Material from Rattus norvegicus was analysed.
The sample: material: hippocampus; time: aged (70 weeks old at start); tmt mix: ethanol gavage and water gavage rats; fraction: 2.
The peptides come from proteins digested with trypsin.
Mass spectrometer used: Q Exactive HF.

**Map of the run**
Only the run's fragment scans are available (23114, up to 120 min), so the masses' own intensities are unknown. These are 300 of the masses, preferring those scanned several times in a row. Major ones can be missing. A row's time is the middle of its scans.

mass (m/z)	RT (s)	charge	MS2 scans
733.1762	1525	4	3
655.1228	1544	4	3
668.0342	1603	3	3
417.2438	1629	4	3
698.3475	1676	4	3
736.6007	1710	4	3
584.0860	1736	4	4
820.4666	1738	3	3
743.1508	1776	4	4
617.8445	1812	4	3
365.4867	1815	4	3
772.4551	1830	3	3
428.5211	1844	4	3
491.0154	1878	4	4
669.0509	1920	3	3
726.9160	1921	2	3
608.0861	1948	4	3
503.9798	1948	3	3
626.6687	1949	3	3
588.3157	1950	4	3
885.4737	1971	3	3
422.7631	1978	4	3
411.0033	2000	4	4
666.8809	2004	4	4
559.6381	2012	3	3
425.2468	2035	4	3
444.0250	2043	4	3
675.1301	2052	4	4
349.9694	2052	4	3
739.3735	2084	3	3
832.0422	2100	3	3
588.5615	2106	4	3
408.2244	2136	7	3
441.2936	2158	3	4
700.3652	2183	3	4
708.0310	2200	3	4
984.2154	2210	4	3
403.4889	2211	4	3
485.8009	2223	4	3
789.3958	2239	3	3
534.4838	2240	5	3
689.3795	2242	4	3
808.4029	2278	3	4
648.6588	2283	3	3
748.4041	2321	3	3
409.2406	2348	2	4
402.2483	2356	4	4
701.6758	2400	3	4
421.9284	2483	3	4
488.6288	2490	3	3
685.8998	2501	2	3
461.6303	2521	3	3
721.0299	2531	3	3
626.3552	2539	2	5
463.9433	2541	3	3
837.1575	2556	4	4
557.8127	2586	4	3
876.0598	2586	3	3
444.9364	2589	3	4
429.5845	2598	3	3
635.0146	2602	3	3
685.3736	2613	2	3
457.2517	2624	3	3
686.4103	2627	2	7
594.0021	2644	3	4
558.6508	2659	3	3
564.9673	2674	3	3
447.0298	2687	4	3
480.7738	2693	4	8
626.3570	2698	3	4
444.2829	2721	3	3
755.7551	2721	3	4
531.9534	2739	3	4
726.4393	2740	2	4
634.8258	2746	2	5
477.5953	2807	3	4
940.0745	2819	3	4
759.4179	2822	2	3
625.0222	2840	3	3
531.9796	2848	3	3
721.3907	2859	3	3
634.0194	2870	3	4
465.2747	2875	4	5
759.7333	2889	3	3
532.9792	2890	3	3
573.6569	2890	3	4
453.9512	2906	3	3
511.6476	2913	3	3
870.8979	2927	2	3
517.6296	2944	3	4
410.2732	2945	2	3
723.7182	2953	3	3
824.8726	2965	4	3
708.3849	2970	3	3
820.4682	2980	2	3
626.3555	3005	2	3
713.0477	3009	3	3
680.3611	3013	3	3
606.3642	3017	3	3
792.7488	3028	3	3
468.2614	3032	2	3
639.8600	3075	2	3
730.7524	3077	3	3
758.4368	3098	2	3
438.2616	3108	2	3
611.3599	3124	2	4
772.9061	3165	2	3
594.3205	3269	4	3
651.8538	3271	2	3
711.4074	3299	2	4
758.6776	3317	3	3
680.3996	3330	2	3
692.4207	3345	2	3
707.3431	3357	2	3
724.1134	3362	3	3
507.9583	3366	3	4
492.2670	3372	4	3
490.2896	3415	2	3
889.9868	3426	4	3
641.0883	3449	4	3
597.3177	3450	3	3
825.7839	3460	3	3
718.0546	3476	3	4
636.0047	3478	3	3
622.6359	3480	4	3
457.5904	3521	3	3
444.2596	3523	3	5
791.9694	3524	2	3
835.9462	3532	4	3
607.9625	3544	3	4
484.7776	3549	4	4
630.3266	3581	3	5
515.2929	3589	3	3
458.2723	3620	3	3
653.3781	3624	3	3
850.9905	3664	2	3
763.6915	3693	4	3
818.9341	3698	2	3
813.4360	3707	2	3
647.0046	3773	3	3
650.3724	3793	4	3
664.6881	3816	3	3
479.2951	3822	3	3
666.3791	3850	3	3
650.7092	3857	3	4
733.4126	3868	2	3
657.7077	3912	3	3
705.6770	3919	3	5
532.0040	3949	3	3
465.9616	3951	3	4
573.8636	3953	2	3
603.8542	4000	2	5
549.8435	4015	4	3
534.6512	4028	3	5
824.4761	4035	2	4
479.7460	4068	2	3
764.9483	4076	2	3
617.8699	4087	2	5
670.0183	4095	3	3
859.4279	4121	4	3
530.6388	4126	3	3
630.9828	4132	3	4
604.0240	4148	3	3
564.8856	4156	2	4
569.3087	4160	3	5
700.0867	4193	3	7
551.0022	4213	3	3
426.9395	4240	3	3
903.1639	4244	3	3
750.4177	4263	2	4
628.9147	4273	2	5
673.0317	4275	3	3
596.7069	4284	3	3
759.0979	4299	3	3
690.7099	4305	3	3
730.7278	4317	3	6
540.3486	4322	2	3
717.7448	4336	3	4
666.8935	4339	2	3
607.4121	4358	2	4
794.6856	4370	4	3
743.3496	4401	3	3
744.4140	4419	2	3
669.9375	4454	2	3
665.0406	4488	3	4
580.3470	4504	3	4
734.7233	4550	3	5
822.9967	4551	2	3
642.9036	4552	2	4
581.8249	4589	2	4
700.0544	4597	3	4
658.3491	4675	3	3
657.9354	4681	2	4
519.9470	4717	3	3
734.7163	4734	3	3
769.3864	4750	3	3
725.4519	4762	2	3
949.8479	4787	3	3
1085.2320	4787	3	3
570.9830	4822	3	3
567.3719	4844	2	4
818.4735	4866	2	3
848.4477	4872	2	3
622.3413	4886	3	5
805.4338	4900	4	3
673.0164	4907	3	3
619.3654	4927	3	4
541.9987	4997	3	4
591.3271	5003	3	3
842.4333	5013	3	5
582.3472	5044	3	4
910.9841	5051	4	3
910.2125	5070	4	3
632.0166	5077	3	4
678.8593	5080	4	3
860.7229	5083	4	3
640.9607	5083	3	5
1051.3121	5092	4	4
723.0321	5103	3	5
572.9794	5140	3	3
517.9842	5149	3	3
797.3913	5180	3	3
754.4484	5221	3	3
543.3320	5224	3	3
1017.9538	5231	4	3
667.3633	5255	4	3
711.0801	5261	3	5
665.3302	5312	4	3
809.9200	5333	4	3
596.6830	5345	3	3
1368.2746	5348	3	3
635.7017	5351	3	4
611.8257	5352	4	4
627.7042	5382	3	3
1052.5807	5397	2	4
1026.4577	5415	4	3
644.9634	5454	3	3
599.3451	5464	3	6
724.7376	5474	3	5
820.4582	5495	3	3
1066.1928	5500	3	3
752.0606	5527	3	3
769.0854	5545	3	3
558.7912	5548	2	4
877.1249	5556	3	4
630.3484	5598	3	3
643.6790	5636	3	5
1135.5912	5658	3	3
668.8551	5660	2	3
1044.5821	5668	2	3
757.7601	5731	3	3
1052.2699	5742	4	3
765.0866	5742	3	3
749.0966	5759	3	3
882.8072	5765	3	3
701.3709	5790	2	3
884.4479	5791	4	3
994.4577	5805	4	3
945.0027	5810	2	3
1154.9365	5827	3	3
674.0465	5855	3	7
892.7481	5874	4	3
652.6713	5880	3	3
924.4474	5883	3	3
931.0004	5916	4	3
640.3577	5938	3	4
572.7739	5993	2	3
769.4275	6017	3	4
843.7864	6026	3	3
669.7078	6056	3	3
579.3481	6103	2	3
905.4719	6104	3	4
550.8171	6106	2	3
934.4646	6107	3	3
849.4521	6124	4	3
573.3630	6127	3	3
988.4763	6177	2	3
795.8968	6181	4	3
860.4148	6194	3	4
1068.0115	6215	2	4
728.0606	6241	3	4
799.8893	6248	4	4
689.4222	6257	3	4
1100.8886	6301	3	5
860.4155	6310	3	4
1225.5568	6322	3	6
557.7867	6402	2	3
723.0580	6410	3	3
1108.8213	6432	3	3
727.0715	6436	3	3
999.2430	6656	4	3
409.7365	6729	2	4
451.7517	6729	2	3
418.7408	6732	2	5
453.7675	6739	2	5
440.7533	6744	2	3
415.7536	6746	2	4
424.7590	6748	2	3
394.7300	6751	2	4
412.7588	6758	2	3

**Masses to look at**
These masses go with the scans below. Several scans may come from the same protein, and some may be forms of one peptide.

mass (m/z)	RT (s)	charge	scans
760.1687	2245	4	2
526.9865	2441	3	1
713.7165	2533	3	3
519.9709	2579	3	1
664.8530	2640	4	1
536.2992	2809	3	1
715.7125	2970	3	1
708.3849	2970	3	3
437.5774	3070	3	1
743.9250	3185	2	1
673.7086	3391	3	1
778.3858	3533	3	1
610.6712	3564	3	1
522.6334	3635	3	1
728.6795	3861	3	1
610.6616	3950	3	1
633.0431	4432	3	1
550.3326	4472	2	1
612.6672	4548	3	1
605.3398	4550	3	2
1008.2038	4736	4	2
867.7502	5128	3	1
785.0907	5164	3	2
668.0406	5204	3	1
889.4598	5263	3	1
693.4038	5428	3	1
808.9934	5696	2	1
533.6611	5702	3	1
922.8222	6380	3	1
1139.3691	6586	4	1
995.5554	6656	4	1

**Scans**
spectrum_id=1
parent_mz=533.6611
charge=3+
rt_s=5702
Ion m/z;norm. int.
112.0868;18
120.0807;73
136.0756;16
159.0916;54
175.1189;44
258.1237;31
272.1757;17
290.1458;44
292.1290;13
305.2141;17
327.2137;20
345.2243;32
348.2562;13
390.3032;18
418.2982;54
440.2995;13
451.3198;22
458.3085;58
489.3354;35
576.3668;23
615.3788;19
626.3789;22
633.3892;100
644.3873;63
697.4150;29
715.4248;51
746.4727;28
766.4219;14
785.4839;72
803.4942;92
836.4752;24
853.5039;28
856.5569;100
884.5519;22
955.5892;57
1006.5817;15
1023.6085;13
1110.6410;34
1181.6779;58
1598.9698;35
Plausible peptides: no peptide assigned

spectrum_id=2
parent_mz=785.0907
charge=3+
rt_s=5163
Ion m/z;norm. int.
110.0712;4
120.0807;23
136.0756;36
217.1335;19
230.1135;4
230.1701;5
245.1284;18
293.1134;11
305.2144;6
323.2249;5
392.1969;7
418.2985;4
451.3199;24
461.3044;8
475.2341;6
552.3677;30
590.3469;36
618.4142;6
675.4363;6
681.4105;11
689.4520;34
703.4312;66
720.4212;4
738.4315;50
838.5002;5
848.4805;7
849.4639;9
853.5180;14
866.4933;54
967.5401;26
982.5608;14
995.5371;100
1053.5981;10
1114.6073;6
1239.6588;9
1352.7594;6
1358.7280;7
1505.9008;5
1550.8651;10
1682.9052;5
Plausible peptides:
* [+304.2071]-GVEIYEPFFTQGETK[+304.2071]: 99%
Source protein: MAM domain-containing glycosylphosphatidylinositol anchor protein 2 (Mdga2, P60756)
Fragment ions:
  120.0807 Imm-F
  136.0756 Imm-Y
  217.1335 int(PF-CO)
  230.1135 int(TQ)
  245.1284 int(PF)
  293.1134 int(YE)
  305.2144 tag ion
  392.1969 int(PFF)
  451.3199 y1
  461.3044 b2
  552.3677 y2
  590.3469 b3
  675.4363 a4
  681.4105 y3
  703.4312 b4
  720.4212 y4-H2O
  738.4315 y4
  838.5002 a5
  848.4805 b5-H2O
  849.4639 y5-NH3
  866.4933 b5
  967.5401 y6
  995.5371 b6
  1114.6073 y7
  1239.6588 b8
  1358.7280 y9

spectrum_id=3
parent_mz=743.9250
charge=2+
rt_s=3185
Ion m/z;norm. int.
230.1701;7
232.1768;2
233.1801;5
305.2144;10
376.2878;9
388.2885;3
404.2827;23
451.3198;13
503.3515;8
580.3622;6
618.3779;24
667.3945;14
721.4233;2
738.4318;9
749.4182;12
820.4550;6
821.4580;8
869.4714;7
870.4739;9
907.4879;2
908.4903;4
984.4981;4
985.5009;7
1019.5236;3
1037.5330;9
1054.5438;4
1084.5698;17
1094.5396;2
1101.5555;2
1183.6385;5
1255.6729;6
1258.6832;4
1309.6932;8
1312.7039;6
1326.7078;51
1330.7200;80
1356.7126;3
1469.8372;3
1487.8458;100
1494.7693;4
Plausible peptides:
* [+304.2071]-VVDMASEK[+304.2071]: 99%
Source protein: SAP domain-containing ribonucleoprotein (Sarnp, Q498U4)
Fragment ions:
  305.2144 tag ion
  376.2878 a1
  404.2827 b1
  451.3198 y1
  503.3515 b2
  580.3622 y2
  618.3779 b3
  667.3945 y3
  721.4233 a4
  738.4318 y4
  749.4182 b4
  820.4550 b5
  869.4714 y5
  907.4879 b6
  984.4981 y6

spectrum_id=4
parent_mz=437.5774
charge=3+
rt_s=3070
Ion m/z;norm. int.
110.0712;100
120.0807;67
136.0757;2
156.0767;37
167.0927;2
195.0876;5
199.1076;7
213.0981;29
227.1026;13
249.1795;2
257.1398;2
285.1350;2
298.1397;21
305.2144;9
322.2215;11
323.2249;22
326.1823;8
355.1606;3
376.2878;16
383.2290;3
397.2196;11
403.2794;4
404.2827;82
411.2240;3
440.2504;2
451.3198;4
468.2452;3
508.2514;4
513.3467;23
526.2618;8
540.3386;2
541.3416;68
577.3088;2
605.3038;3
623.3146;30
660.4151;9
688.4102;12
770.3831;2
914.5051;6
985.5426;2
Plausible peptides:
* [+304.2071]-VHFPEALGH: 99%
Source protein: Membrane-associated phosphatidylinositol transfer protein 1 (Pitpnm1, Q5U2N3)
Fragment ions:
  110.0712 Imm-H
  120.0807 Imm-F
  156.0767 y1
  195.0876 y2-H2O
  199.1076 int(PE-CO)
  213.0981 y2
  227.1026 int(PE)
  257.1398 int(HF-CO)
  285.1350 int(HF)
  298.1397 int(PEA)
  305.2144 tag ion
  326.1823 y3
  376.2878 a1
  397.2196 y4
  404.2827 b1
  411.2240 int(PEAL)
  468.2452 int(PEALG)
  508.2514 y5-H2O
  513.3467 a2
  526.2618 y5
  541.3416 b2
  605.3038 y6-H2O
  623.3146 y6
  660.4151 a3
  688.4102 b3
  770.3831 y7
  914.5051 b5
  985.5426 b6

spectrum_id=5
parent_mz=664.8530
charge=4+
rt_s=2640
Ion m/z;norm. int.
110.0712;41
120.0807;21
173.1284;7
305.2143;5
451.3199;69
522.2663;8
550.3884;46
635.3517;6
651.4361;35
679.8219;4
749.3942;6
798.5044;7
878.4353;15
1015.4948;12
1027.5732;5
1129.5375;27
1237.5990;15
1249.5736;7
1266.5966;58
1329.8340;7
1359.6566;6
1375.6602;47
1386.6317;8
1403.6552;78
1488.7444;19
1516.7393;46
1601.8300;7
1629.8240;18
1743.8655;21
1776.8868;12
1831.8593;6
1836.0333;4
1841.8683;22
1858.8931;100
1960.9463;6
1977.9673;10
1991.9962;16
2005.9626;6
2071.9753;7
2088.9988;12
Plausible peptides:
* [+304.2071]-C[+57.0215]GLNEHNHHLINDFTVK[+304.2071]: 99%
Source protein: C-terminal-binding protein 1 (Ctbp1, Q9Z2F5)
Fragment ions:
  110.0712 Imm-H
  120.0807 Imm-F
  305.2143 tag ion
  451.3199 y1
  522.2663 b2
  550.3884 y2
  635.3517 b3
  651.4361 y3
  749.3942 b4
  798.5044 y4
  878.4353 b5
  1015.4948 b6
  1027.5732 y6
  1129.5375 b7
  1249.5736 b8-NH3
  1266.5966 b8
  1375.6602 a9
  1386.6317 b9-NH3
  1403.6552 b9
  1488.7444 a10
  1516.7393 b10
  1601.8300 a11
  1629.8240 b11
  1743.8655 b12
  1841.8683 b13-NH3
  1858.8931 b13
  1977.9673 a14
  2005.9626 b14
  2088.9988 b15-H2O

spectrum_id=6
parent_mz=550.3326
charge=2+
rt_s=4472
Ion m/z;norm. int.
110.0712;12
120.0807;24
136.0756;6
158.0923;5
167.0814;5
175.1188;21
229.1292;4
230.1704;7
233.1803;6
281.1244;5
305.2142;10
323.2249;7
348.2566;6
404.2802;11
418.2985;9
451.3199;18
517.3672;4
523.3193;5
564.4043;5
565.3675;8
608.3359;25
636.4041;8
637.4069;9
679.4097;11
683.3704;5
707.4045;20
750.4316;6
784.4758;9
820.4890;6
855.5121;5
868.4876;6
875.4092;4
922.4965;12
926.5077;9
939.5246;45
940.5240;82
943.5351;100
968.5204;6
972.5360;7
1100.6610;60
Plausible peptides:
* [+304.2071]-LFAFAAR: 90%
Source protein: Anoctamin (Ano8, A0A8I6GCQ3)
Fragment ions:
  120.0807 Imm-F
  158.0923 y1-NH3
  175.1188 y1
  229.1292 y2-NH3
  305.2142 tag ion
  418.2985 b1
  565.3675 b2
  636.4041 b3

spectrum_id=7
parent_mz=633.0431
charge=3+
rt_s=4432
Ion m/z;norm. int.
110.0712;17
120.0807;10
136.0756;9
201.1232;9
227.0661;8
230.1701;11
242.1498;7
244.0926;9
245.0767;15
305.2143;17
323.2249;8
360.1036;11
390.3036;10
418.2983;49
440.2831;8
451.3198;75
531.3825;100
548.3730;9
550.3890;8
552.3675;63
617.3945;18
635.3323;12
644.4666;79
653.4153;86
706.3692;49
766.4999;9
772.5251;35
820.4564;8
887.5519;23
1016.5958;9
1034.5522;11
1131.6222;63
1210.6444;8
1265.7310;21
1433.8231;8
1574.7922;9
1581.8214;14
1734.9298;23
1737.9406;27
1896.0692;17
Plausible peptides:
* [+304.2071]-IILQDEDITTK[+304.2071]: 99%
Source protein: Plexin-A3 (Plxna3, D3ZPX4)
Fragment ions:
  227.0661 int(DE-H2O)
  242.1498 int(LQ)
  244.0926 int(QD)
  245.0767 int(DE)
  305.2143 tag ion
  360.1036 int(DED)
  390.3036 a1
  418.2983 b1
  451.3198 y1
  531.3825 b2
  552.3675 y2
  644.4666 b3
  653.4153 y3
  766.4999 y4
  772.5251 b4
  887.5519 b5
  1016.5958 b6
  1131.6222 b7

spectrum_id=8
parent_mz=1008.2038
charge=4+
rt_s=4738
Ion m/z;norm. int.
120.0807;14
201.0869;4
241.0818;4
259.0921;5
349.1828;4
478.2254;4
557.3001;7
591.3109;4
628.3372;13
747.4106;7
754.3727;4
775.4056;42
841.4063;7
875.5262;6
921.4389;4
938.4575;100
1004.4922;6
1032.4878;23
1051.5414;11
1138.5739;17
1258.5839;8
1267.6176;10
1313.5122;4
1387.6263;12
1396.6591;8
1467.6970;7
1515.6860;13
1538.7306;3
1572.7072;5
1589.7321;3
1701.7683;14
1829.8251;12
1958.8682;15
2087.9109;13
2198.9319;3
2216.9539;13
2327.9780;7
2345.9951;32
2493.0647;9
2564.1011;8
Plausible peptides:
* [+304.2071]-HDAFPC[+57.0215]PEEQGQQEEEEFAAEESLPSYLESSR: 99%
Source protein: Ankyrin 3 (Ank3, A0ABK0M8U1)
Fragment ions:
  120.0807 Imm-F
  201.0869 int(AE)
  241.0818 int(EE-H2O)
  259.0921 int(EE)
  349.1828 y3
  478.2254 y4
  557.3001 b2
  591.3109 y5
  628.3372 b3
  747.4106 a4
  754.3727 y6
  775.4056 b4
  841.4063 y7
  921.4389 y8-NH3
  938.4575 y8
  1004.4922 a6
  1032.4878 b6
  1051.5414 y9
  1138.5739 y10
  1258.5839 b8
  1267.6176 y11
  1387.6263 b9
  1396.6591 y12
  1467.6970 y13
  1515.6860 b10
  1538.7306 y14
  1572.7072 b11
  2198.9319 b16-NH3
  2327.9780 b17-NH3

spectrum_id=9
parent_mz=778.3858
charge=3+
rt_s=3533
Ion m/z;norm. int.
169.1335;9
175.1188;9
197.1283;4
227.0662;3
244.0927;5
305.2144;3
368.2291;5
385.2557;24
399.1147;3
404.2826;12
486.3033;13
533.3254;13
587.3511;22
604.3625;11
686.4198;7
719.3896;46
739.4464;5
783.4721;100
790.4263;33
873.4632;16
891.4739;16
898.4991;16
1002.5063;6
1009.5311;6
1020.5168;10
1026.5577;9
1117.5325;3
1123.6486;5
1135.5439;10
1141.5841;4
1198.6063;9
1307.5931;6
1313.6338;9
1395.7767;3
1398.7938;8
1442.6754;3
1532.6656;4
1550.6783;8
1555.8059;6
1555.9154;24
Plausible peptides:
* [+304.2071]-VEADATEN[+0.9840]GDQDPVTTPLR: 99%
Source protein: Bridge-like lipid transfer protein family member 3A (Bltp3a, A0A8I5ZTR4)
Fragment ions:
  169.1335 int(PV-CO)
  175.1188 y1
  197.1283 int(PV)
  244.0927 int(DQ)
  305.2144 tag ion
  368.2291 y3-NH3
  385.2557 y3
  404.2826 b1
  486.3033 y4
  533.3254 b2
  587.3511 y5
  604.3625 b3
  686.4198 y6
  719.3896 b4
  783.4721 y7
  790.4263 b5
  873.4632 b6-H2O
  891.4739 b6
  898.4991 y8
  1002.5063 b7-H2O
  1009.5311 y9-NH3
  1020.5168 b7
  1026.5577 y9
  1117.5325 b8-H2O
  1135.5439 b8
  1141.5841 y10
  1198.6063 y11
  1307.5931 b10
  1313.6338 y12
  1442.6754 y13
  1532.6656 b12-H2O
  1550.6783 b12

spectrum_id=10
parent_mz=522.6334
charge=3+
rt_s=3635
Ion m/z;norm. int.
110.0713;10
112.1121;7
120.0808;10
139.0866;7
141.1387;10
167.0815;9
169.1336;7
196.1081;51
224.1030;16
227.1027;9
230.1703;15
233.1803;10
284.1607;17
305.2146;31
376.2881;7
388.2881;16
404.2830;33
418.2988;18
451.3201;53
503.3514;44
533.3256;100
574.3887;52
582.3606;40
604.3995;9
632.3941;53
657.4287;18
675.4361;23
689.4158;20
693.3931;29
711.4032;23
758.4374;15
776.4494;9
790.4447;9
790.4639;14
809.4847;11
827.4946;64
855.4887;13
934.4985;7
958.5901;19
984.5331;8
Plausible peptides:
* [+304.2071]-LDVGSPE[-18.0106]MK[+304.2071]: 60%
* [+304.2071]-LDVGS[-18.0106]PEMK[+304.2071]: 20%
These differ only in where the modification sits.
Source protein: B-cell receptor-associated protein (Bcap31, A0A0G2JXK2), if the peptide is right
Fragment ions under the best match:
  305.2146 tag ion
  418.2988 b1
  451.3201 y1
  533.3256 b2
  582.3606 y2
  604.3995 a3
  632.3941 b3
  689.4158 b4
  693.3931 y3
  758.4374 b5-H2O
  776.4494 b5
  790.4447 y4
  855.4887 b6-H2O
  934.4985 y6
  984.5331 b7

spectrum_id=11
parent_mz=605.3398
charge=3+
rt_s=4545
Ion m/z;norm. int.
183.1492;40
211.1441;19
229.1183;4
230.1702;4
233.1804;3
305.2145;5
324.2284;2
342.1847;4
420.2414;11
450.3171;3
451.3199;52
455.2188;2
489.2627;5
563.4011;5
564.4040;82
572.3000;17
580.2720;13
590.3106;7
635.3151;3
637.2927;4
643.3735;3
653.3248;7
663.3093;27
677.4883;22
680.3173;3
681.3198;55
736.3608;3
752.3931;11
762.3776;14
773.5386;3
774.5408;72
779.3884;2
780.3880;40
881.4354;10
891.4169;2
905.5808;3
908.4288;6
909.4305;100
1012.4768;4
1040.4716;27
Plausible peptides:
* [+304.2071]-DC[+57.0215]TVEMPILK[+304.2071]: 99%
Source protein: C-terminal-binding protein 1 (Ctbp1, Q9Z2F5) (or a close relative)
Fragment ions:
  183.1492 int(PI-CO)
  211.1441 int(PI)
  229.1183 int(VE)
  305.2145 tag ion
  324.2284 int(PIL)
  342.1847 int(MPI)
  420.2414 b1
  451.3199 y1
  564.4040 y2
  580.2720 b2
  653.3248 a3
  663.3093 b3-H2O
  677.4883 y3
  681.3198 b3
  752.3931 a4
  762.3776 b4-H2O
  774.5408 y4
  780.3880 b4
  881.4354 a5
  891.4169 b5-H2O
  905.5808 y5
  909.4305 b5
  1012.4768 a6
  1040.4716 b6

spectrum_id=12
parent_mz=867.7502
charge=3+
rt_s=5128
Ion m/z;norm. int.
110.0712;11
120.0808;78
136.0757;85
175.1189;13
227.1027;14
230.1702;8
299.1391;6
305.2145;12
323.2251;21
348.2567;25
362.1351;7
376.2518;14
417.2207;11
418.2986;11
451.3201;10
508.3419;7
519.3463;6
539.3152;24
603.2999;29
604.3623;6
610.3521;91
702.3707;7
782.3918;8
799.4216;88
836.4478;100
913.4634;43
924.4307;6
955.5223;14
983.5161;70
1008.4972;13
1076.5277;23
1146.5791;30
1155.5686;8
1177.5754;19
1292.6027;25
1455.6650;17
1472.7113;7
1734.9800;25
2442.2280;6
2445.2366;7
Plausible peptides:
* [+304.2071]-AYAPEFYYDTYNPVWQNR: 99%
Source protein: MAM domain-containing glycosylphosphatidylinositol anchor protein 2 (Mdga2, P60756)
Fragment ions:
  120.0808 Imm-F
  136.0757 Imm-Y
  175.1189 y1
  227.1027 int(PE)
  305.2145 tag ion
  348.2567 a1
  376.2518 b1
  417.2207 y3
  539.3152 b2
  603.2999 y4
  610.3521 b3
  702.3707 y5
  782.3918 y6-NH3
  799.4216 y6
  836.4478 b5
  913.4634 y7
  955.5223 a6
  983.5161 b6
  1076.5277 y8
  1146.5791 b7
  1177.5754 y9
  1292.6027 y10
  1455.6650 y11

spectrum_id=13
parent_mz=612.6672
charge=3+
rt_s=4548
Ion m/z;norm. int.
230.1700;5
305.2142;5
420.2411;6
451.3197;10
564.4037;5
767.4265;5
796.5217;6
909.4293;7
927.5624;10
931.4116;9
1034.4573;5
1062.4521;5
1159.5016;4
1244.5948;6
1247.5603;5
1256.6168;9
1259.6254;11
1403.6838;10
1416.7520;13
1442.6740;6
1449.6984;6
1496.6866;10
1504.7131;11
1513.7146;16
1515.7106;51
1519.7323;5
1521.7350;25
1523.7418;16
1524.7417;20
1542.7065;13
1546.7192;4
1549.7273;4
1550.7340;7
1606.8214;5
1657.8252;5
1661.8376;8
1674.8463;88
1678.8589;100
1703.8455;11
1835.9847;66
Plausible peptides:
* [+304.2071]-DC[+57.0215]TVEMPILK[+304.2071] with a sodium ion in place of a proton (+21.982 Da) (unlocalised): 40%
Source protein: C-terminal-binding protein 1 (Ctbp1, Q9Z2F5) (or a close relative), if the peptide is right
Fragment ions:
  305.2142 tag ion
  420.2411 b1
  451.3197 y1
  564.4037 y2
  931.4116 b5
  1034.4573 a6
  1062.4521 b6
  1159.5016 b7
  1416.7520 y9
  1835.9847 prec

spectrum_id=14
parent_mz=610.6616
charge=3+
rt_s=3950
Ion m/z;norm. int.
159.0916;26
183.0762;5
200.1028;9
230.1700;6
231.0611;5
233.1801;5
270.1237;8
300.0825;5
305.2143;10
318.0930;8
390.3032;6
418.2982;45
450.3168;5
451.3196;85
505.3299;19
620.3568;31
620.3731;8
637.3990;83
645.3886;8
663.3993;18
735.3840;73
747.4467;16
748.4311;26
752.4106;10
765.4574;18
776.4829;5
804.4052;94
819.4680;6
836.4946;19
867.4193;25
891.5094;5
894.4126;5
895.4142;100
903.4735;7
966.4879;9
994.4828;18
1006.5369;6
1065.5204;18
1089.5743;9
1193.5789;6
Plausible peptides:
* [+304.2071]-ISDDC[+57.0215]VAQWK[+304.2071]: 99%
Source protein: Tyrosine--tRNA ligase, cytoplasmic (Yars1, Q4KM49)
Fragment ions:
  159.0916 Imm-W
  200.1028 int(AQ)
  231.0611 int(DD)
  300.0825 int(SDD-H2O)
  305.2143 tag ion
  318.0930 int(SDD)
  390.3032 a1
  418.2982 b1
  451.3196 y1
  505.3299 b2
  620.3568 b3
  620.3731 y2-NH3
  637.3990 y2
  735.3840 b4
  747.4467 y3-H2O
  748.4311 y3-NH3
  765.4574 y3
  819.4680 y4-NH3
  836.4946 y4
  867.4193 a5
  895.4142 b5
  966.4879 a6
  994.4828 b6
  1065.5204 b7
  1193.5789 b8

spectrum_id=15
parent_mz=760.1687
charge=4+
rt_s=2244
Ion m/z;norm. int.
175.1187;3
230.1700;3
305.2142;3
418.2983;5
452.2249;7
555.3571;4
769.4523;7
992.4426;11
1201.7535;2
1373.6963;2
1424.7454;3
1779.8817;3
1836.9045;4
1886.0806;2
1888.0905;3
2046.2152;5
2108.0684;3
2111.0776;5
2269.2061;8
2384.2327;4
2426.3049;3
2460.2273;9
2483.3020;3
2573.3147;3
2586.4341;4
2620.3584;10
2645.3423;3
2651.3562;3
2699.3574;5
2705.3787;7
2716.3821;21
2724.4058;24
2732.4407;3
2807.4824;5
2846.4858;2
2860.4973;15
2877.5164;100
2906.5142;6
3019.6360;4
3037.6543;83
Plausible peptides:
* [+304.2071]-IHVDK[+304.2071]GPEEK[+304.2071]PAQEN[+0.9840]NYR: 90%
* [+304.2071]-IHVDK[+304.2071]GPEEK[+304.2071]PAQ[+0.9840]ENNYR: 5%
These differ only in where the modification sits.
Source protein: Sodium-dependent phosphate transporter 2 (Slc20a2, Q63488)
Fragment ions under the best match:
  175.1187 y1
  305.2142 tag ion
  418.2983 b1
  452.2249 y3
  555.3571 b2
  769.4523 b4
  992.4426 y8
  1201.7535 b5
  1424.7454 y9
  1779.8817 y12
  1836.9045 y13
  2046.2152 b10
  2269.2061 y14
  2384.2327 y15
  2483.3020 y16
  2586.4341 b15
  2620.3584 y17
  3037.6543 prec

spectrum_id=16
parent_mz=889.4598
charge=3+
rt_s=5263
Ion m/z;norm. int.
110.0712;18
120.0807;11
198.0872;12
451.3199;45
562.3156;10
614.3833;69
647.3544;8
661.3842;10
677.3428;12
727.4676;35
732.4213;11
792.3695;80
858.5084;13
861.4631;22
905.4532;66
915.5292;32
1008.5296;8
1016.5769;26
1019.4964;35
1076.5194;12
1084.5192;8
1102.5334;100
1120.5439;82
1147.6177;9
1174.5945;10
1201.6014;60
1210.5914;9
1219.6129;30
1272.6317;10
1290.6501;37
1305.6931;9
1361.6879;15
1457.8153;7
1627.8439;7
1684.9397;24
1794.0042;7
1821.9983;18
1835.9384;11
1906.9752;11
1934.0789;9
Plausible peptides:
* [+304.2071]-GAEDDLNTVAAGTMTGMLYK[+304.2071]: 99%
Source protein: Mitochondrial import inner membrane translocase subunit TIM23 (Timm23-ps8, A0A8I6AW24)
Fragment ions:
  451.3199 y1
  562.3156 b3
  614.3833 y2
  677.3428 b4
  727.4676 y3
  792.3695 b5
  858.5084 y4
  905.4532 b6
  915.5292 y5
  1016.5769 y6
  1019.4964 b7
  1102.5334 b8-H2O
  1120.5439 b8
  1147.6177 y7
  1201.6014 b9-H2O
  1219.6129 b9
  1272.6317 b10-H2O
  1290.6501 b10
  1305.6931 y9
  1361.6879 b11

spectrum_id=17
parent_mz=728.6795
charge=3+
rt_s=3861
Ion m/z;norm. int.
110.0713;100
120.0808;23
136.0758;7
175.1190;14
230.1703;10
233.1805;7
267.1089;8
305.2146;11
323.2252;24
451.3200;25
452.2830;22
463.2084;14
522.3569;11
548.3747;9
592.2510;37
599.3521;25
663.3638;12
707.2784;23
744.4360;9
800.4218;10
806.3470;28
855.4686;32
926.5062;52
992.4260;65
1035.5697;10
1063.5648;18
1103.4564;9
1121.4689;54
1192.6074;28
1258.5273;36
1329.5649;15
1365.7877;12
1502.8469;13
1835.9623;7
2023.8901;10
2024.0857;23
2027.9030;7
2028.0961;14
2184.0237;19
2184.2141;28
Plausible peptides:
* [+304.2071]-FFQQAHEWVDEGC[+57.0215]AR: 99%
Source protein: Rho guanine nucleotide exchange factor 40 (Arhgef40, A0A8I5ZUE2)
Fragment ions:
  110.0713 Imm-H
  120.0808 Imm-F
  175.1190 y1
  267.1089 int(HE)
  305.2146 tag ion
  452.2830 b1
  463.2084 y4
  592.2510 y5
  599.3521 b2
  707.2784 y6
  806.3470 y7
  855.4686 b4
  926.5062 b5
  992.4260 y8
  1035.5697 a6
  1063.5648 b6
  1103.4564 y9-H2O
  1121.4689 y9
  1192.6074 b7
  1258.5273 y10
  1329.5649 y11
  2184.0237 prec

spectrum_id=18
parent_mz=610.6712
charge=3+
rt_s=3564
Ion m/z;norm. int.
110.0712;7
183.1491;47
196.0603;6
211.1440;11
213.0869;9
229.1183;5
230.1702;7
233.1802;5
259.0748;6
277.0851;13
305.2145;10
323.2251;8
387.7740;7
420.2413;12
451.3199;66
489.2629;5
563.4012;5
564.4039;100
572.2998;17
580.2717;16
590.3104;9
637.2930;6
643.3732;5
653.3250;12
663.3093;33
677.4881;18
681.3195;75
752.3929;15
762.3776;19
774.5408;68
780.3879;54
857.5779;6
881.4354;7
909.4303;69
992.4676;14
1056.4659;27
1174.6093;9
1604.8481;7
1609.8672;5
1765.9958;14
Relative to scan 11, this peptide measures about 15.99 Da heavier. The peaks in common include that scan's b2, b3, b4, b5, y1, y2, y3 and y4. Moved by the same mass: scan 11's b6 to 1056.4659.
Plausible peptides:
* [+304.2071]-DC[+57.0215]TVEM[+15.9949]PILK[+304.2071]: 99%
Source protein: C-terminal-binding protein 1 (Ctbp1, Q9Z2F5) (or a close relative)
Fragment ions:
  183.1491 int(PI-CO)
  211.1440 int(PI)
  229.1183 int(VE)
  259.0748 int(EM[+15.9949]-H2O)
  277.0851 int(EM[+15.9949])
  305.2145 tag ion
  387.7740 y4++
  420.2413 b1
  451.3199 y1
  564.4039 y2
  580.2717 b2
  653.3250 a3
  663.3093 b3-H2O
  677.4881 y3
  681.3195 b3
  752.3929 a4
  762.3776 b4-H2O
  774.5408 y4
  780.3879 b4
  857.5779 y5-CH4SO
  881.4354 a5
  909.4303 b5
  992.4676 b6-CH4SO
  1056.4659 b6

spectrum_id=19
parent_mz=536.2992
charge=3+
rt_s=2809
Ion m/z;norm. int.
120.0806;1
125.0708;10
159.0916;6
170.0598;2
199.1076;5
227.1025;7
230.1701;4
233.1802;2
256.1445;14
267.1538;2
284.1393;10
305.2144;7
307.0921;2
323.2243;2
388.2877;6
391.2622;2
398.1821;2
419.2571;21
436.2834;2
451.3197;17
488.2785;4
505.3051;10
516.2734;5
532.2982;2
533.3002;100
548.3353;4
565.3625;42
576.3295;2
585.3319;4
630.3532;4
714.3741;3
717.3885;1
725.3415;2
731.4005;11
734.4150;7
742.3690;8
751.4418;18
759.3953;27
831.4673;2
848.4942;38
Plausible peptides:
* [+304.2071]-NNPEPWNK[+304.2071]: 99%
Source protein: Cytochrome c oxidase subunit NDUFA4 (Ndufa4, A6IDY9)
Fragment ions:
  159.0916 Imm-W
  199.1076 int(PE-CO)
  227.1025 int(PE)
  256.1445 int(PW-CO)
  284.1393 int(PW)
  305.2144 tag ion
  391.2622 a1
  398.1821 int(PWN)
  419.2571 b1
  451.3197 y1
  505.3051 a2
  516.2734 b2-NH3
  533.3002 b2
  548.3353 y2-NH3
  565.3625 y2
  630.3532 b3
  731.4005 a4
  734.4150 y3-NH3
  742.3690 b4-NH3
  751.4418 y3
  759.3953 b4
  831.4673 y4-NH3
  848.4942 y4

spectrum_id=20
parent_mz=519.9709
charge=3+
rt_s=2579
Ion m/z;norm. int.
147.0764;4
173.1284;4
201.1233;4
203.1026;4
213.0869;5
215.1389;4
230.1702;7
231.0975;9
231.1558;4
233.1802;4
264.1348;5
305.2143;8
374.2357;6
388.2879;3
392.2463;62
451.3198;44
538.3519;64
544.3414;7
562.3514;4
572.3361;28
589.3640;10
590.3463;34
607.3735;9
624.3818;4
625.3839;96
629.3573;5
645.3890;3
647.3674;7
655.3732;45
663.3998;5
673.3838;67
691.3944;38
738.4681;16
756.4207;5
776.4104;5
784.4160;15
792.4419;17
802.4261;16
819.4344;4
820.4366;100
Plausible peptides:
* [+304.2071]-SPTTELSSK[+304.2071]: 99%
Source protein: WAS/WASL-interacting protein family member 3 (Wipf3, Q9Z0G8)
Fragment ions:
  173.1284 int(LS-CO)
  201.1233 int(LS)
  203.1026 int(TT)
  213.0869 int(TE-H2O)
  231.0975 int(TE)
  305.2143 tag ion
  392.2463 b1
  451.3198 y1
  538.3519 y2
  562.3514 a3
  572.3361 b3-H2O
  590.3463 b3
  607.3735 y3-H2O
  625.3839 y3
  663.3998 a4
  673.3838 b4-H2O
  691.3944 b4
  738.4681 y4
  792.4419 a5
  802.4261 b5-H2O
  820.4366 b5

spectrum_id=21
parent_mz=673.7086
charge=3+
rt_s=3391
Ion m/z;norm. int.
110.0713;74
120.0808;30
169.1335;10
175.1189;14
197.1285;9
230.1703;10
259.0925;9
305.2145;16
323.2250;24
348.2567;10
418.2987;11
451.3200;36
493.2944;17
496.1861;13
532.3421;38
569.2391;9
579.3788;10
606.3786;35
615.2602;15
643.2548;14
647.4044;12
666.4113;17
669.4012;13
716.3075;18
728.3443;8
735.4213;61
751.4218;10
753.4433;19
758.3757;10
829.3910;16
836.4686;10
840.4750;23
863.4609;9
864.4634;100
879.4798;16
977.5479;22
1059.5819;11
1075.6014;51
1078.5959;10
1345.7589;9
Plausible peptides:
* [+304.2071]-STIEEITTSSSQK[+304.2071]: 99%
Source protein: Alpha-internexin (Ina, P23565)
Fragment ions:
  259.0925 int(EE)
  305.2145 tag ion
  451.3200 y1
  493.2944 b2
  579.3788 y2
  606.3786 b3
  666.4113 y3
  735.4213 b4
  753.4433 y4
  836.4686 a5
  840.4750 y5
  864.4634 b5
  977.5479 b6
  1078.5959 b7

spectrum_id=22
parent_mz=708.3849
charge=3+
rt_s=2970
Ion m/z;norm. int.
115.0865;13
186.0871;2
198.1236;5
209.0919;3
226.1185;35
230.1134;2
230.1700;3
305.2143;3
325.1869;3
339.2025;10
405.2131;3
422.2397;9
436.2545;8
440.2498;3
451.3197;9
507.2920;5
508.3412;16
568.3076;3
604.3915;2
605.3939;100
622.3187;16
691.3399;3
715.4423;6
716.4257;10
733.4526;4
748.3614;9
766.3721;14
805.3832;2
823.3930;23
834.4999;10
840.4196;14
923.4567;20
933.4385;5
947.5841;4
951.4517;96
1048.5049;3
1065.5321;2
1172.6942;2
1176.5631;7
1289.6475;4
Plausible peptides:
* [+304.2071]-MADSGGQPQLTQPGK[+304.2071]: 99%
Source protein: Protein NDRG2 (Ndrg2, Q8VBU2)
Fragment ions:
  186.0871 int(GQ)
  198.1236 int(QP-CO)
  226.1185 int(QP)
  230.1134 int(TQ)
  305.2143 tag ion
  339.2025 int(PQL)
  436.2545 b1
  440.2498 int(PQLT)
  451.3197 y1
  507.2920 b2
  508.3412 y2
  568.3076 int(PQLTQ)
  605.3939 y3
  622.3187 b3
  691.3399 b4-H2O
  715.4423 y4-H2O
  716.4257 y4-NH3
  733.4526 y4
  748.3614 b5-H2O
  766.3721 b5
  805.3832 b6-H2O
  823.3930 b6
  834.4999 y5
  923.4567 a7
  933.4385 b7-H2O
  947.5841 y6
  951.4517 b7
  1048.5049 b8
  1172.6942 y8
  1176.5631 b9
  1289.6475 b10

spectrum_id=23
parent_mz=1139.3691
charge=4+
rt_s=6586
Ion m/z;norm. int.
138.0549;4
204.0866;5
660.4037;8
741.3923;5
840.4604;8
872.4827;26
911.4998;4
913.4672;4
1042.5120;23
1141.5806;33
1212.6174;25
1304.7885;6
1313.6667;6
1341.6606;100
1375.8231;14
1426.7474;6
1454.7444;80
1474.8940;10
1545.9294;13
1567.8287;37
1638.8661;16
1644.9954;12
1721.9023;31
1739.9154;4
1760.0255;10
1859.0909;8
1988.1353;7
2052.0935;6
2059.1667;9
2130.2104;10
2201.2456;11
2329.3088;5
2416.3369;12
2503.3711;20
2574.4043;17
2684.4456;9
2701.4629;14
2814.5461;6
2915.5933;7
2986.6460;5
Plausible peptides:
* [+304.2071]-QVHDEEVAELLATLQASSQAAAEVDVAVAK[+304.2071]PDLTSALR: 98%
Source protein: Alpha-internexin (Ina, P23565)
Fragment ions:
  660.4037 y6
  872.4827 y8
  913.4672 b5
  1042.5120 b6
  1141.5806 b7
  1212.6174 b8
  1304.7885 y9
  1313.6667 a9
  1341.6606 b9
  1375.8231 y10
  1426.7474 a10
  1454.7444 b10
  1474.8940 y11
  1545.9294 y12
  1567.8287 b11
  1638.8661 b12
  1644.9954 y13
  1721.9023 b13-H2O
  1739.9154 b13
  1760.0255 y14
  1859.0909 y15
  1988.1353 y16
  2052.0935 b16
  2059.1667 y17
  2130.2104 y18
  2201.2456 y19
  2329.3088 y20
  2416.3369 y21
  2503.3711 y22
  2574.4043 y23
  2684.4456 y24-H2O

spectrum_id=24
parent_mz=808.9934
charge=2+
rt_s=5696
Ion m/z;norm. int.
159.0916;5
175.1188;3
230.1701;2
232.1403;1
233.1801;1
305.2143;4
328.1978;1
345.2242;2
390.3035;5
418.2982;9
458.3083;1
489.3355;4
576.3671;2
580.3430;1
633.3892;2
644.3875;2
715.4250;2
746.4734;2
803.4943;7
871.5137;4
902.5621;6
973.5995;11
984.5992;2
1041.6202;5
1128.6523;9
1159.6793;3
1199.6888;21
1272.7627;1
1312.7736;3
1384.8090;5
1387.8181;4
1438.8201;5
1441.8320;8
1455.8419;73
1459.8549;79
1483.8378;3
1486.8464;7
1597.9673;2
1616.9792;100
Plausible peptides:
* [+304.2071]-IASGLGVAWIIGR: 99%
Source protein: Microsomal glutathione S-transferase 3 (Mgst3, D4ADS4)
Fragment ions:
  159.0916 Imm-W
  175.1188 y1
  232.1403 y2
  305.2143 tag ion
  328.1978 y3-NH3
  345.2242 y3
  390.3035 a1
  418.2982 b1
  458.3083 y4
  489.3355 b2
  576.3671 b3
  633.3892 b4
  644.3875 y5
  715.4250 y6
  746.4734 b5
  803.4943 b6
  871.5137 y8
  902.5621 b7
  973.5995 b8
  984.5992 y9
  1041.6202 y10
  1128.6523 y11
  1159.6793 b9
  1199.6888 y12
  1272.7627 b10
  1616.9792 prec

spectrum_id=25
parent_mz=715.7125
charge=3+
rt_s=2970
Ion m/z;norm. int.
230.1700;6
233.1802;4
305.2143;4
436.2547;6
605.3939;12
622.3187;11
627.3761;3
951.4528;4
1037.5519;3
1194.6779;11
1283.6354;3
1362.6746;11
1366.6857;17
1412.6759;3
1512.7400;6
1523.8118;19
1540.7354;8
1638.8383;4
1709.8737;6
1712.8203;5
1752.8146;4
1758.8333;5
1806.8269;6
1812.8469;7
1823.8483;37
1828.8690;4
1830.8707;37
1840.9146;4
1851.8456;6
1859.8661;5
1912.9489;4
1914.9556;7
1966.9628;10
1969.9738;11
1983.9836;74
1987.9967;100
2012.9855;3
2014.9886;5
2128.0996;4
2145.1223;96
Plausible peptides: not identified

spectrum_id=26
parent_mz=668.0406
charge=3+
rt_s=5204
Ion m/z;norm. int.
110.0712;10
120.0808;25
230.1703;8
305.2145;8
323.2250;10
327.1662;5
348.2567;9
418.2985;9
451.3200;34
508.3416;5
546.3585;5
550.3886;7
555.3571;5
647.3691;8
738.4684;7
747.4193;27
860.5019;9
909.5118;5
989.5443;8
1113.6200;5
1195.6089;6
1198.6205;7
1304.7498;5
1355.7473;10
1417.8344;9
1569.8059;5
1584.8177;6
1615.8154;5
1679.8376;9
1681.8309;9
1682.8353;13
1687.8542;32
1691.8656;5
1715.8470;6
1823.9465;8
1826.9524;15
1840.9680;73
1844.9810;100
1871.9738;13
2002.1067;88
Plausible peptides:
* [+304.2071]-LNDLEEALQQAK[+304.2071] and a sodium ion in place of a proton (+21.982 Da), position not fixed by the fragments: 25%
Source protein: Keratin, type II cytoskeletal 2 epidermal (KRT2, P35908, Homo sapiens) (or a close relative), a common contaminant, if the peptide is right
Fragment ions:
  305.2145 tag ion
  418.2985 b1
  451.3200 y1
  647.3691 b3
  1113.6200 y7
  1355.7473 y9
  1584.8177 y11
  2002.1067 prec

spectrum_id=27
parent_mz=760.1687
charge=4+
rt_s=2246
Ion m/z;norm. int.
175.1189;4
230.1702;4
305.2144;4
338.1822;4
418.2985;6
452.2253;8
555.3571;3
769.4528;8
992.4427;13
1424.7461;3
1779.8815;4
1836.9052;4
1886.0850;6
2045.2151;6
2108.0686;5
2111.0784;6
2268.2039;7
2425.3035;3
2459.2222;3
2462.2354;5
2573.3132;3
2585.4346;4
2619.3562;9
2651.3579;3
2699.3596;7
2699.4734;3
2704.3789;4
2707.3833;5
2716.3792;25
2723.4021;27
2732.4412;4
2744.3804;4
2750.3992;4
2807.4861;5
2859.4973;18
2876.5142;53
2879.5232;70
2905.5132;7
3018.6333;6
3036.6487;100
The same precursor as scan 15 and at about the same time. Shared peaks include that scan's b2, b4, y1, y3, y8, y9, y12 and y13.
Plausible peptides:
* [+304.2071]-IHVDK[+304.2071]GPEEK[+304.2071]PAQEN[+0.9840]NYR: 80%
* [+304.2071]-IHVDK[+304.2071]GPEEK[+304.2071]PAQ[+0.9840]ENNYR: 5%
These differ only in where the modification sits.
Source protein: Sodium-dependent phosphate transporter 2 (Slc20a2, Q63488)
Fragment ions under the best match:
  175.1189 y1
  305.2144 tag ion
  338.1822 y2
  418.2985 b1
  452.2253 y3
  555.3571 b2
  769.4528 b4
  992.4427 y8
  1424.7461 y9
  1779.8815 y12
  1836.9052 y13

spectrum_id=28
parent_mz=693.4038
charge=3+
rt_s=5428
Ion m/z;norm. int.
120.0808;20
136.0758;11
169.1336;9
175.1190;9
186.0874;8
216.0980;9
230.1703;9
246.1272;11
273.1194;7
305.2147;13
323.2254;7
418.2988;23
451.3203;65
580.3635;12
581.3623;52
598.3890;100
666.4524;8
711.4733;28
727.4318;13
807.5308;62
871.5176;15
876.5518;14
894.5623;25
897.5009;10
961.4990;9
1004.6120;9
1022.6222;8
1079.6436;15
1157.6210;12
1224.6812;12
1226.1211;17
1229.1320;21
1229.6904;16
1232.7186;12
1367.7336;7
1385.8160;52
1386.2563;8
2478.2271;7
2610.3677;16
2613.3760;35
Plausible peptides:
* [+304.2071]-LYILSQGQC[+57.0215]IFK[+304.2071]: 99%
Source protein: ATP-binding cassette subfamily G member 4 (Abcg4, D3ZCM3)
Fragment ions:
  120.0808 Imm-F
  136.0758 Imm-Y
  186.0874 int(QG)
  216.0980 int(SQ)
  273.1194 int(SQG)
  305.2147 tag ion
  418.2988 b1
  451.3203 y1
  581.3623 b2
  598.3890 y2
  666.4524 a3
  711.4733 y3
  807.5308 b4
  876.5518 b5-H2O
  894.5623 b5
  1004.6120 b6-H2O
  1022.6222 b6
  1079.6436 b7
  1367.7336 b9

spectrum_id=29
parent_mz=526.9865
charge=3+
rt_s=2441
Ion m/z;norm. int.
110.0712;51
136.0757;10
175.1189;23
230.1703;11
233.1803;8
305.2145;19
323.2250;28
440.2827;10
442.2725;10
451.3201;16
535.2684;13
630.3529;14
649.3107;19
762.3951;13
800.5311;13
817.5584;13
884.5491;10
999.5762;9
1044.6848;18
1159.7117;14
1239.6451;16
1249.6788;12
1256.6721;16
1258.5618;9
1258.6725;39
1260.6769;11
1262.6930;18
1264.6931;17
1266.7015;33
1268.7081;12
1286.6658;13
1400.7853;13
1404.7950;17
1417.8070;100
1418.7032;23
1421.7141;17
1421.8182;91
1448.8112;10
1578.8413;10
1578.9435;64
Plausible peptides:
* [+304.2071]-DDNLPIK[+304.2071]R: 90%
Source protein: CD2-associated protein (Cd2ap, F1LRS8)
Fragment ions:
  175.1189 y1
  305.2145 tag ion
  535.2684 b2
  649.3107 b3
  762.3951 b4
  800.5311 y4-NH3
  817.5584 y4
  1044.6848 y6
  1159.7117 y7
  1578.9435 prec

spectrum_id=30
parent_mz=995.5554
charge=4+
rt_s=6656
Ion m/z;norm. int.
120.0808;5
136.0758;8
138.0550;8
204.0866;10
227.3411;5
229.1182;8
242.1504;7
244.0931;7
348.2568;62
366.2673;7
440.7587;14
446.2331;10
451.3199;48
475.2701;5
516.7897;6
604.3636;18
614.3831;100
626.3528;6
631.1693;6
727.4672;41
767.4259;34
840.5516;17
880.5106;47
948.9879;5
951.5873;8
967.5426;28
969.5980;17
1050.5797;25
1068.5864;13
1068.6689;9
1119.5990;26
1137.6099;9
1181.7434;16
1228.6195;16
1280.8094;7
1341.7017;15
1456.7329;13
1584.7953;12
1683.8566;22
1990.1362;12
Plausible peptides:
* [+304.2071]-ALDYLSTC[+57.0215]IDQVQTFGDILQLVIVELIYK[+304.2071]: 99%
Source protein: Coatomer subunit beta (Copb1, P23514)
Fragment ions:
  120.0808 Imm-F
  136.0758 Imm-Y
  229.1182 int(LD)
  242.1504 int(LQ)
  244.0931 int(DQ)
  348.2568 a1
  451.3199 y1
  604.3636 b3
  614.3831 y2
  727.4672 y3
  767.4259 b4
  840.5516 y4
  880.5106 b5
  951.5873 y5-H2O
  967.5426 b6
  969.5980 y5
  1050.5797 b7-H2O
  1068.5864 b7
  1068.6689 y6
  1181.7434 y7
  1228.6195 b8
  1280.8094 y8
  1341.7017 b9
  1456.7329 b10
  1584.7953 b11
  1683.8566 b12

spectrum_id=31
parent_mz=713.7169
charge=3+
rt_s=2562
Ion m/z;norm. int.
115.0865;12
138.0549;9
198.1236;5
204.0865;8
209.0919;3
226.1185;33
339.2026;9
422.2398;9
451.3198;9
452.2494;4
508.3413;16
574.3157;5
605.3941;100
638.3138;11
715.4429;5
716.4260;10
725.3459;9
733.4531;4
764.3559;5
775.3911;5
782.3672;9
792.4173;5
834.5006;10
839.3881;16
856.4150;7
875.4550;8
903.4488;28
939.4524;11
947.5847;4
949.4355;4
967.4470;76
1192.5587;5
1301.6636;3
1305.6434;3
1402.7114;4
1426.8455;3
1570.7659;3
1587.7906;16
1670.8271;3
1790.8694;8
Against scan 22, the neutral mass is about 16.00 Da heavier. Shared peaks include scan 22's y1, y2, y3, y4, y5 and y6. Shifted by that mass: that scan's b1 to 452.2494, b3 to 638.3138, b5 to 782.3672, b6 to 839.3881, b7 to 967.4470.
Plausible peptides:
* [+304.2071]-M[+15.9949]ADSGGQPQLTQPGK[+304.2071]: 99%
Source protein: Protein NDRG2 (Ndrg2, Q8VBU2)
Fragment ions:
  198.1236 int(QP-CO)
  226.1185 int(QP)
  339.2026 int(PQL)
  451.3198 y1
  452.2494 b1
  508.3413 y2
  574.3157 b3-CH4SO
  605.3941 y3
  638.3138 b3
  715.4429 y4-H2O
  716.4260 y4-NH3
  725.3459 b4
  733.4531 y4
  764.3559 b5-H2O
  775.3911 b6-CH4SO
  782.3672 b5
  834.5006 y5
  839.3881 b6
  903.4488 b7-CH4SO
  939.4524 a7
  947.5847 y6
  949.4355 b7-H2O
  967.4470 b7
  1192.5587 b9
  1305.6434 b10
  1670.8271 b14-H2O

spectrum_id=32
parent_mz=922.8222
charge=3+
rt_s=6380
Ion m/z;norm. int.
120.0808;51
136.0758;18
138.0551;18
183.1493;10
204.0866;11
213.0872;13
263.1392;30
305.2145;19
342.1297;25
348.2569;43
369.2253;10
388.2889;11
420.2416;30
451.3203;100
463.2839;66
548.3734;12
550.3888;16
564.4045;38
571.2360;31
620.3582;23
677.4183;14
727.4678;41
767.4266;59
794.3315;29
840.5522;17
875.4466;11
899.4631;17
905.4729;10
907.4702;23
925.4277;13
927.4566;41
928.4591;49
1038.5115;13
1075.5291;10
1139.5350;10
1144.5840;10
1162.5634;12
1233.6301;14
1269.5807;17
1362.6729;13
Plausible peptides:
* [+304.2071]-DC[+47.9847]PSGILNLEEFQQLYIK[+304.2071]: 40%
Source protein: Hippocalcin-like protein 4 (Hpcal4, P35332), if the peptide is right
Fragment ions:
  120.0808 Imm-F
  136.0758 Imm-Y
  305.2145 tag ion
  420.2416 b1
  451.3203 y1
  564.4045 y2
  571.2360 b2
  727.4678 y3
  794.3315 b5-H2O
  840.5522 y4
  925.4277 b6
  1038.5115 b7

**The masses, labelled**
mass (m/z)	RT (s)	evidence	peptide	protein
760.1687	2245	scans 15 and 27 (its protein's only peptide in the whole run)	[+304.2071]-IHVDK[+304.2071]GPEEK[+304.2071]PAQEN[+0.9840]NYR (site uncertain)	Slc20a2 (rests on one peptide)
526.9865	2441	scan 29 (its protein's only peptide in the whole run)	[+304.2071]-DDNLPIK[+304.2071]R	Cd2ap (rests on one peptide)
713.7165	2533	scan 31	[+304.2071]-M[+15.9949]ADSGGQPQLTQPGK[+304.2071]	Ndrg2
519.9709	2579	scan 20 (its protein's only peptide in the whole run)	[+304.2071]-SPTTELSSK[+304.2071]	Wipf3 (rests on one peptide)
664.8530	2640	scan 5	[+304.2071]-C[+57.0215]GLNEHNHHLINDFTVK[+304.2071]	Ctbp1
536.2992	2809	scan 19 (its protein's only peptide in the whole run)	[+304.2071]-NNPEPWNK[+304.2071]	Ndufa4 (rests on one peptide)
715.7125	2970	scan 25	unknown	-
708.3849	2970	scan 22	[+304.2071]-MADSGGQPQLTQPGK[+304.2071]	Ndrg2
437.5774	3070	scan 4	[+304.2071]-VHFPEALGH	Pitpnm1
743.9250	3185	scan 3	[+304.2071]-VVDMASEK[+304.2071]	Sarnp
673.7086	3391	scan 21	[+304.2071]-STIEEITTSSSQK[+304.2071]	Ina
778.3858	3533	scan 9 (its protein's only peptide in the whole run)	[+304.2071]-VEADATEN[+0.9840]GDQDPVTTPLR	Bltp3a (rests on one peptide)
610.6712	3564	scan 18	[+304.2071]-DC[+57.0215]TVEM[+15.9949]PILK[+304.2071]	Ctbp1 (or a close relative)
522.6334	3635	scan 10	[+304.2071]-LDVGSPE[-18.0106]MK[+304.2071] (uncertain)	Bcap31, if the peptide is right
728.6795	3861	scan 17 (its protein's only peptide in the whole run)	[+304.2071]-FFQQAHEWVDEGC[+57.0215]AR	Arhgef40 (rests on one peptide)
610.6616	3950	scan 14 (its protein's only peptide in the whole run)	[+304.2071]-ISDDC[+57.0215]VAQWK[+304.2071]	Yars1 (rests on one peptide)
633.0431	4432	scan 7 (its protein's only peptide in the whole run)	[+304.2071]-IILQDEDITTK[+304.2071]	Plxna3 (rests on one peptide)
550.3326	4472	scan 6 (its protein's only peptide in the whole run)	[+304.2071]-LFAFAAR	Ano8 (rests on one peptide)
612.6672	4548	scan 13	[+304.2071]-DC[+57.0215]TVEMPILK[+304.2071] + a sodium ion in place of a proton (+21.982 Da) (site open) (only a guess)	Ctbp1 (or a close relative), if the peptide is right
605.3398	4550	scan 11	[+304.2071]-DC[+57.0215]TVEMPILK[+304.2071]	Ctbp1 (or a close relative)
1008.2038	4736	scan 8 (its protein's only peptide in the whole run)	[+304.2071]-HDAFPC[+57.0215]PEEQGQQEEEEFAAEESLPSYLESSR	Ank3 (rests on one peptide)
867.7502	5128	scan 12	[+304.2071]-AYAPEFYYDTYNPVWQNR	Mdga2
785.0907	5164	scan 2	[+304.2071]-GVEIYEPFFTQGETK[+304.2071]	Mdga2
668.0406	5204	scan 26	[+304.2071]-LNDLEEALQQAK[+304.2071], carrying a sodium ion in place of a proton (+21.982 Da) at an undetermined site (only a guess)	KRT2 of Homo sapiens (or a close relative), a contaminant, if the peptide is right
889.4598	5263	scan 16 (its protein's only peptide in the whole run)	[+304.2071]-GAEDDLNTVAAGTMTGMLYK[+304.2071]	Timm23-ps8 (rests on one peptide)
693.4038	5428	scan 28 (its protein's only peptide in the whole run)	[+304.2071]-LYILSQGQC[+57.0215]IFK[+304.2071]	Abcg4 (rests on one peptide)
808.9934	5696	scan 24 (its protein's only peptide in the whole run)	[+304.2071]-IASGLGVAWIIGR	Mgst3 (rests on one peptide)
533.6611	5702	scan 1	unknown	-
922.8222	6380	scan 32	[+304.2071]-DC[+47.9847]PSGILNLEEFQQLYIK[+304.2071] (only a guess)	Hpcal4, if the peptide is right
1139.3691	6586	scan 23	[+304.2071]-QVHDEEVAELLATLQASSQAAAEVDVAVAK[+304.2071]PDLTSALR	Ina
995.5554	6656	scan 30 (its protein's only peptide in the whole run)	[+304.2071]-ALDYLSTC[+57.0215]IDQVQTFGDILQLVIVELIYK[+304.2071]	Copb1 (rests on one peptide)

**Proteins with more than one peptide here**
- Scans 2 and 12: 2 peptides of MAM domain-containing glycosylphosphatidylinositol anchor protein 2 (Mdga2, P60756). These scans cover residues 185-199 and 630-647 of its 949 residues.
- Scans 5, 11 and 18: 2 peptides of C-terminal-binding protein 1 (Ctbp1, Q9Z2F5). These scans cover residues 26-35 and 226-242 of its 430 residues. 1 of the peptides could also come from a close relative. Scan 13 may belong here too.
- Scans 21 and 23: 2 peptides of Alpha-internexin (Ina, P23565). These scans cover residues 229-266 and 492-504 of its 505 residues.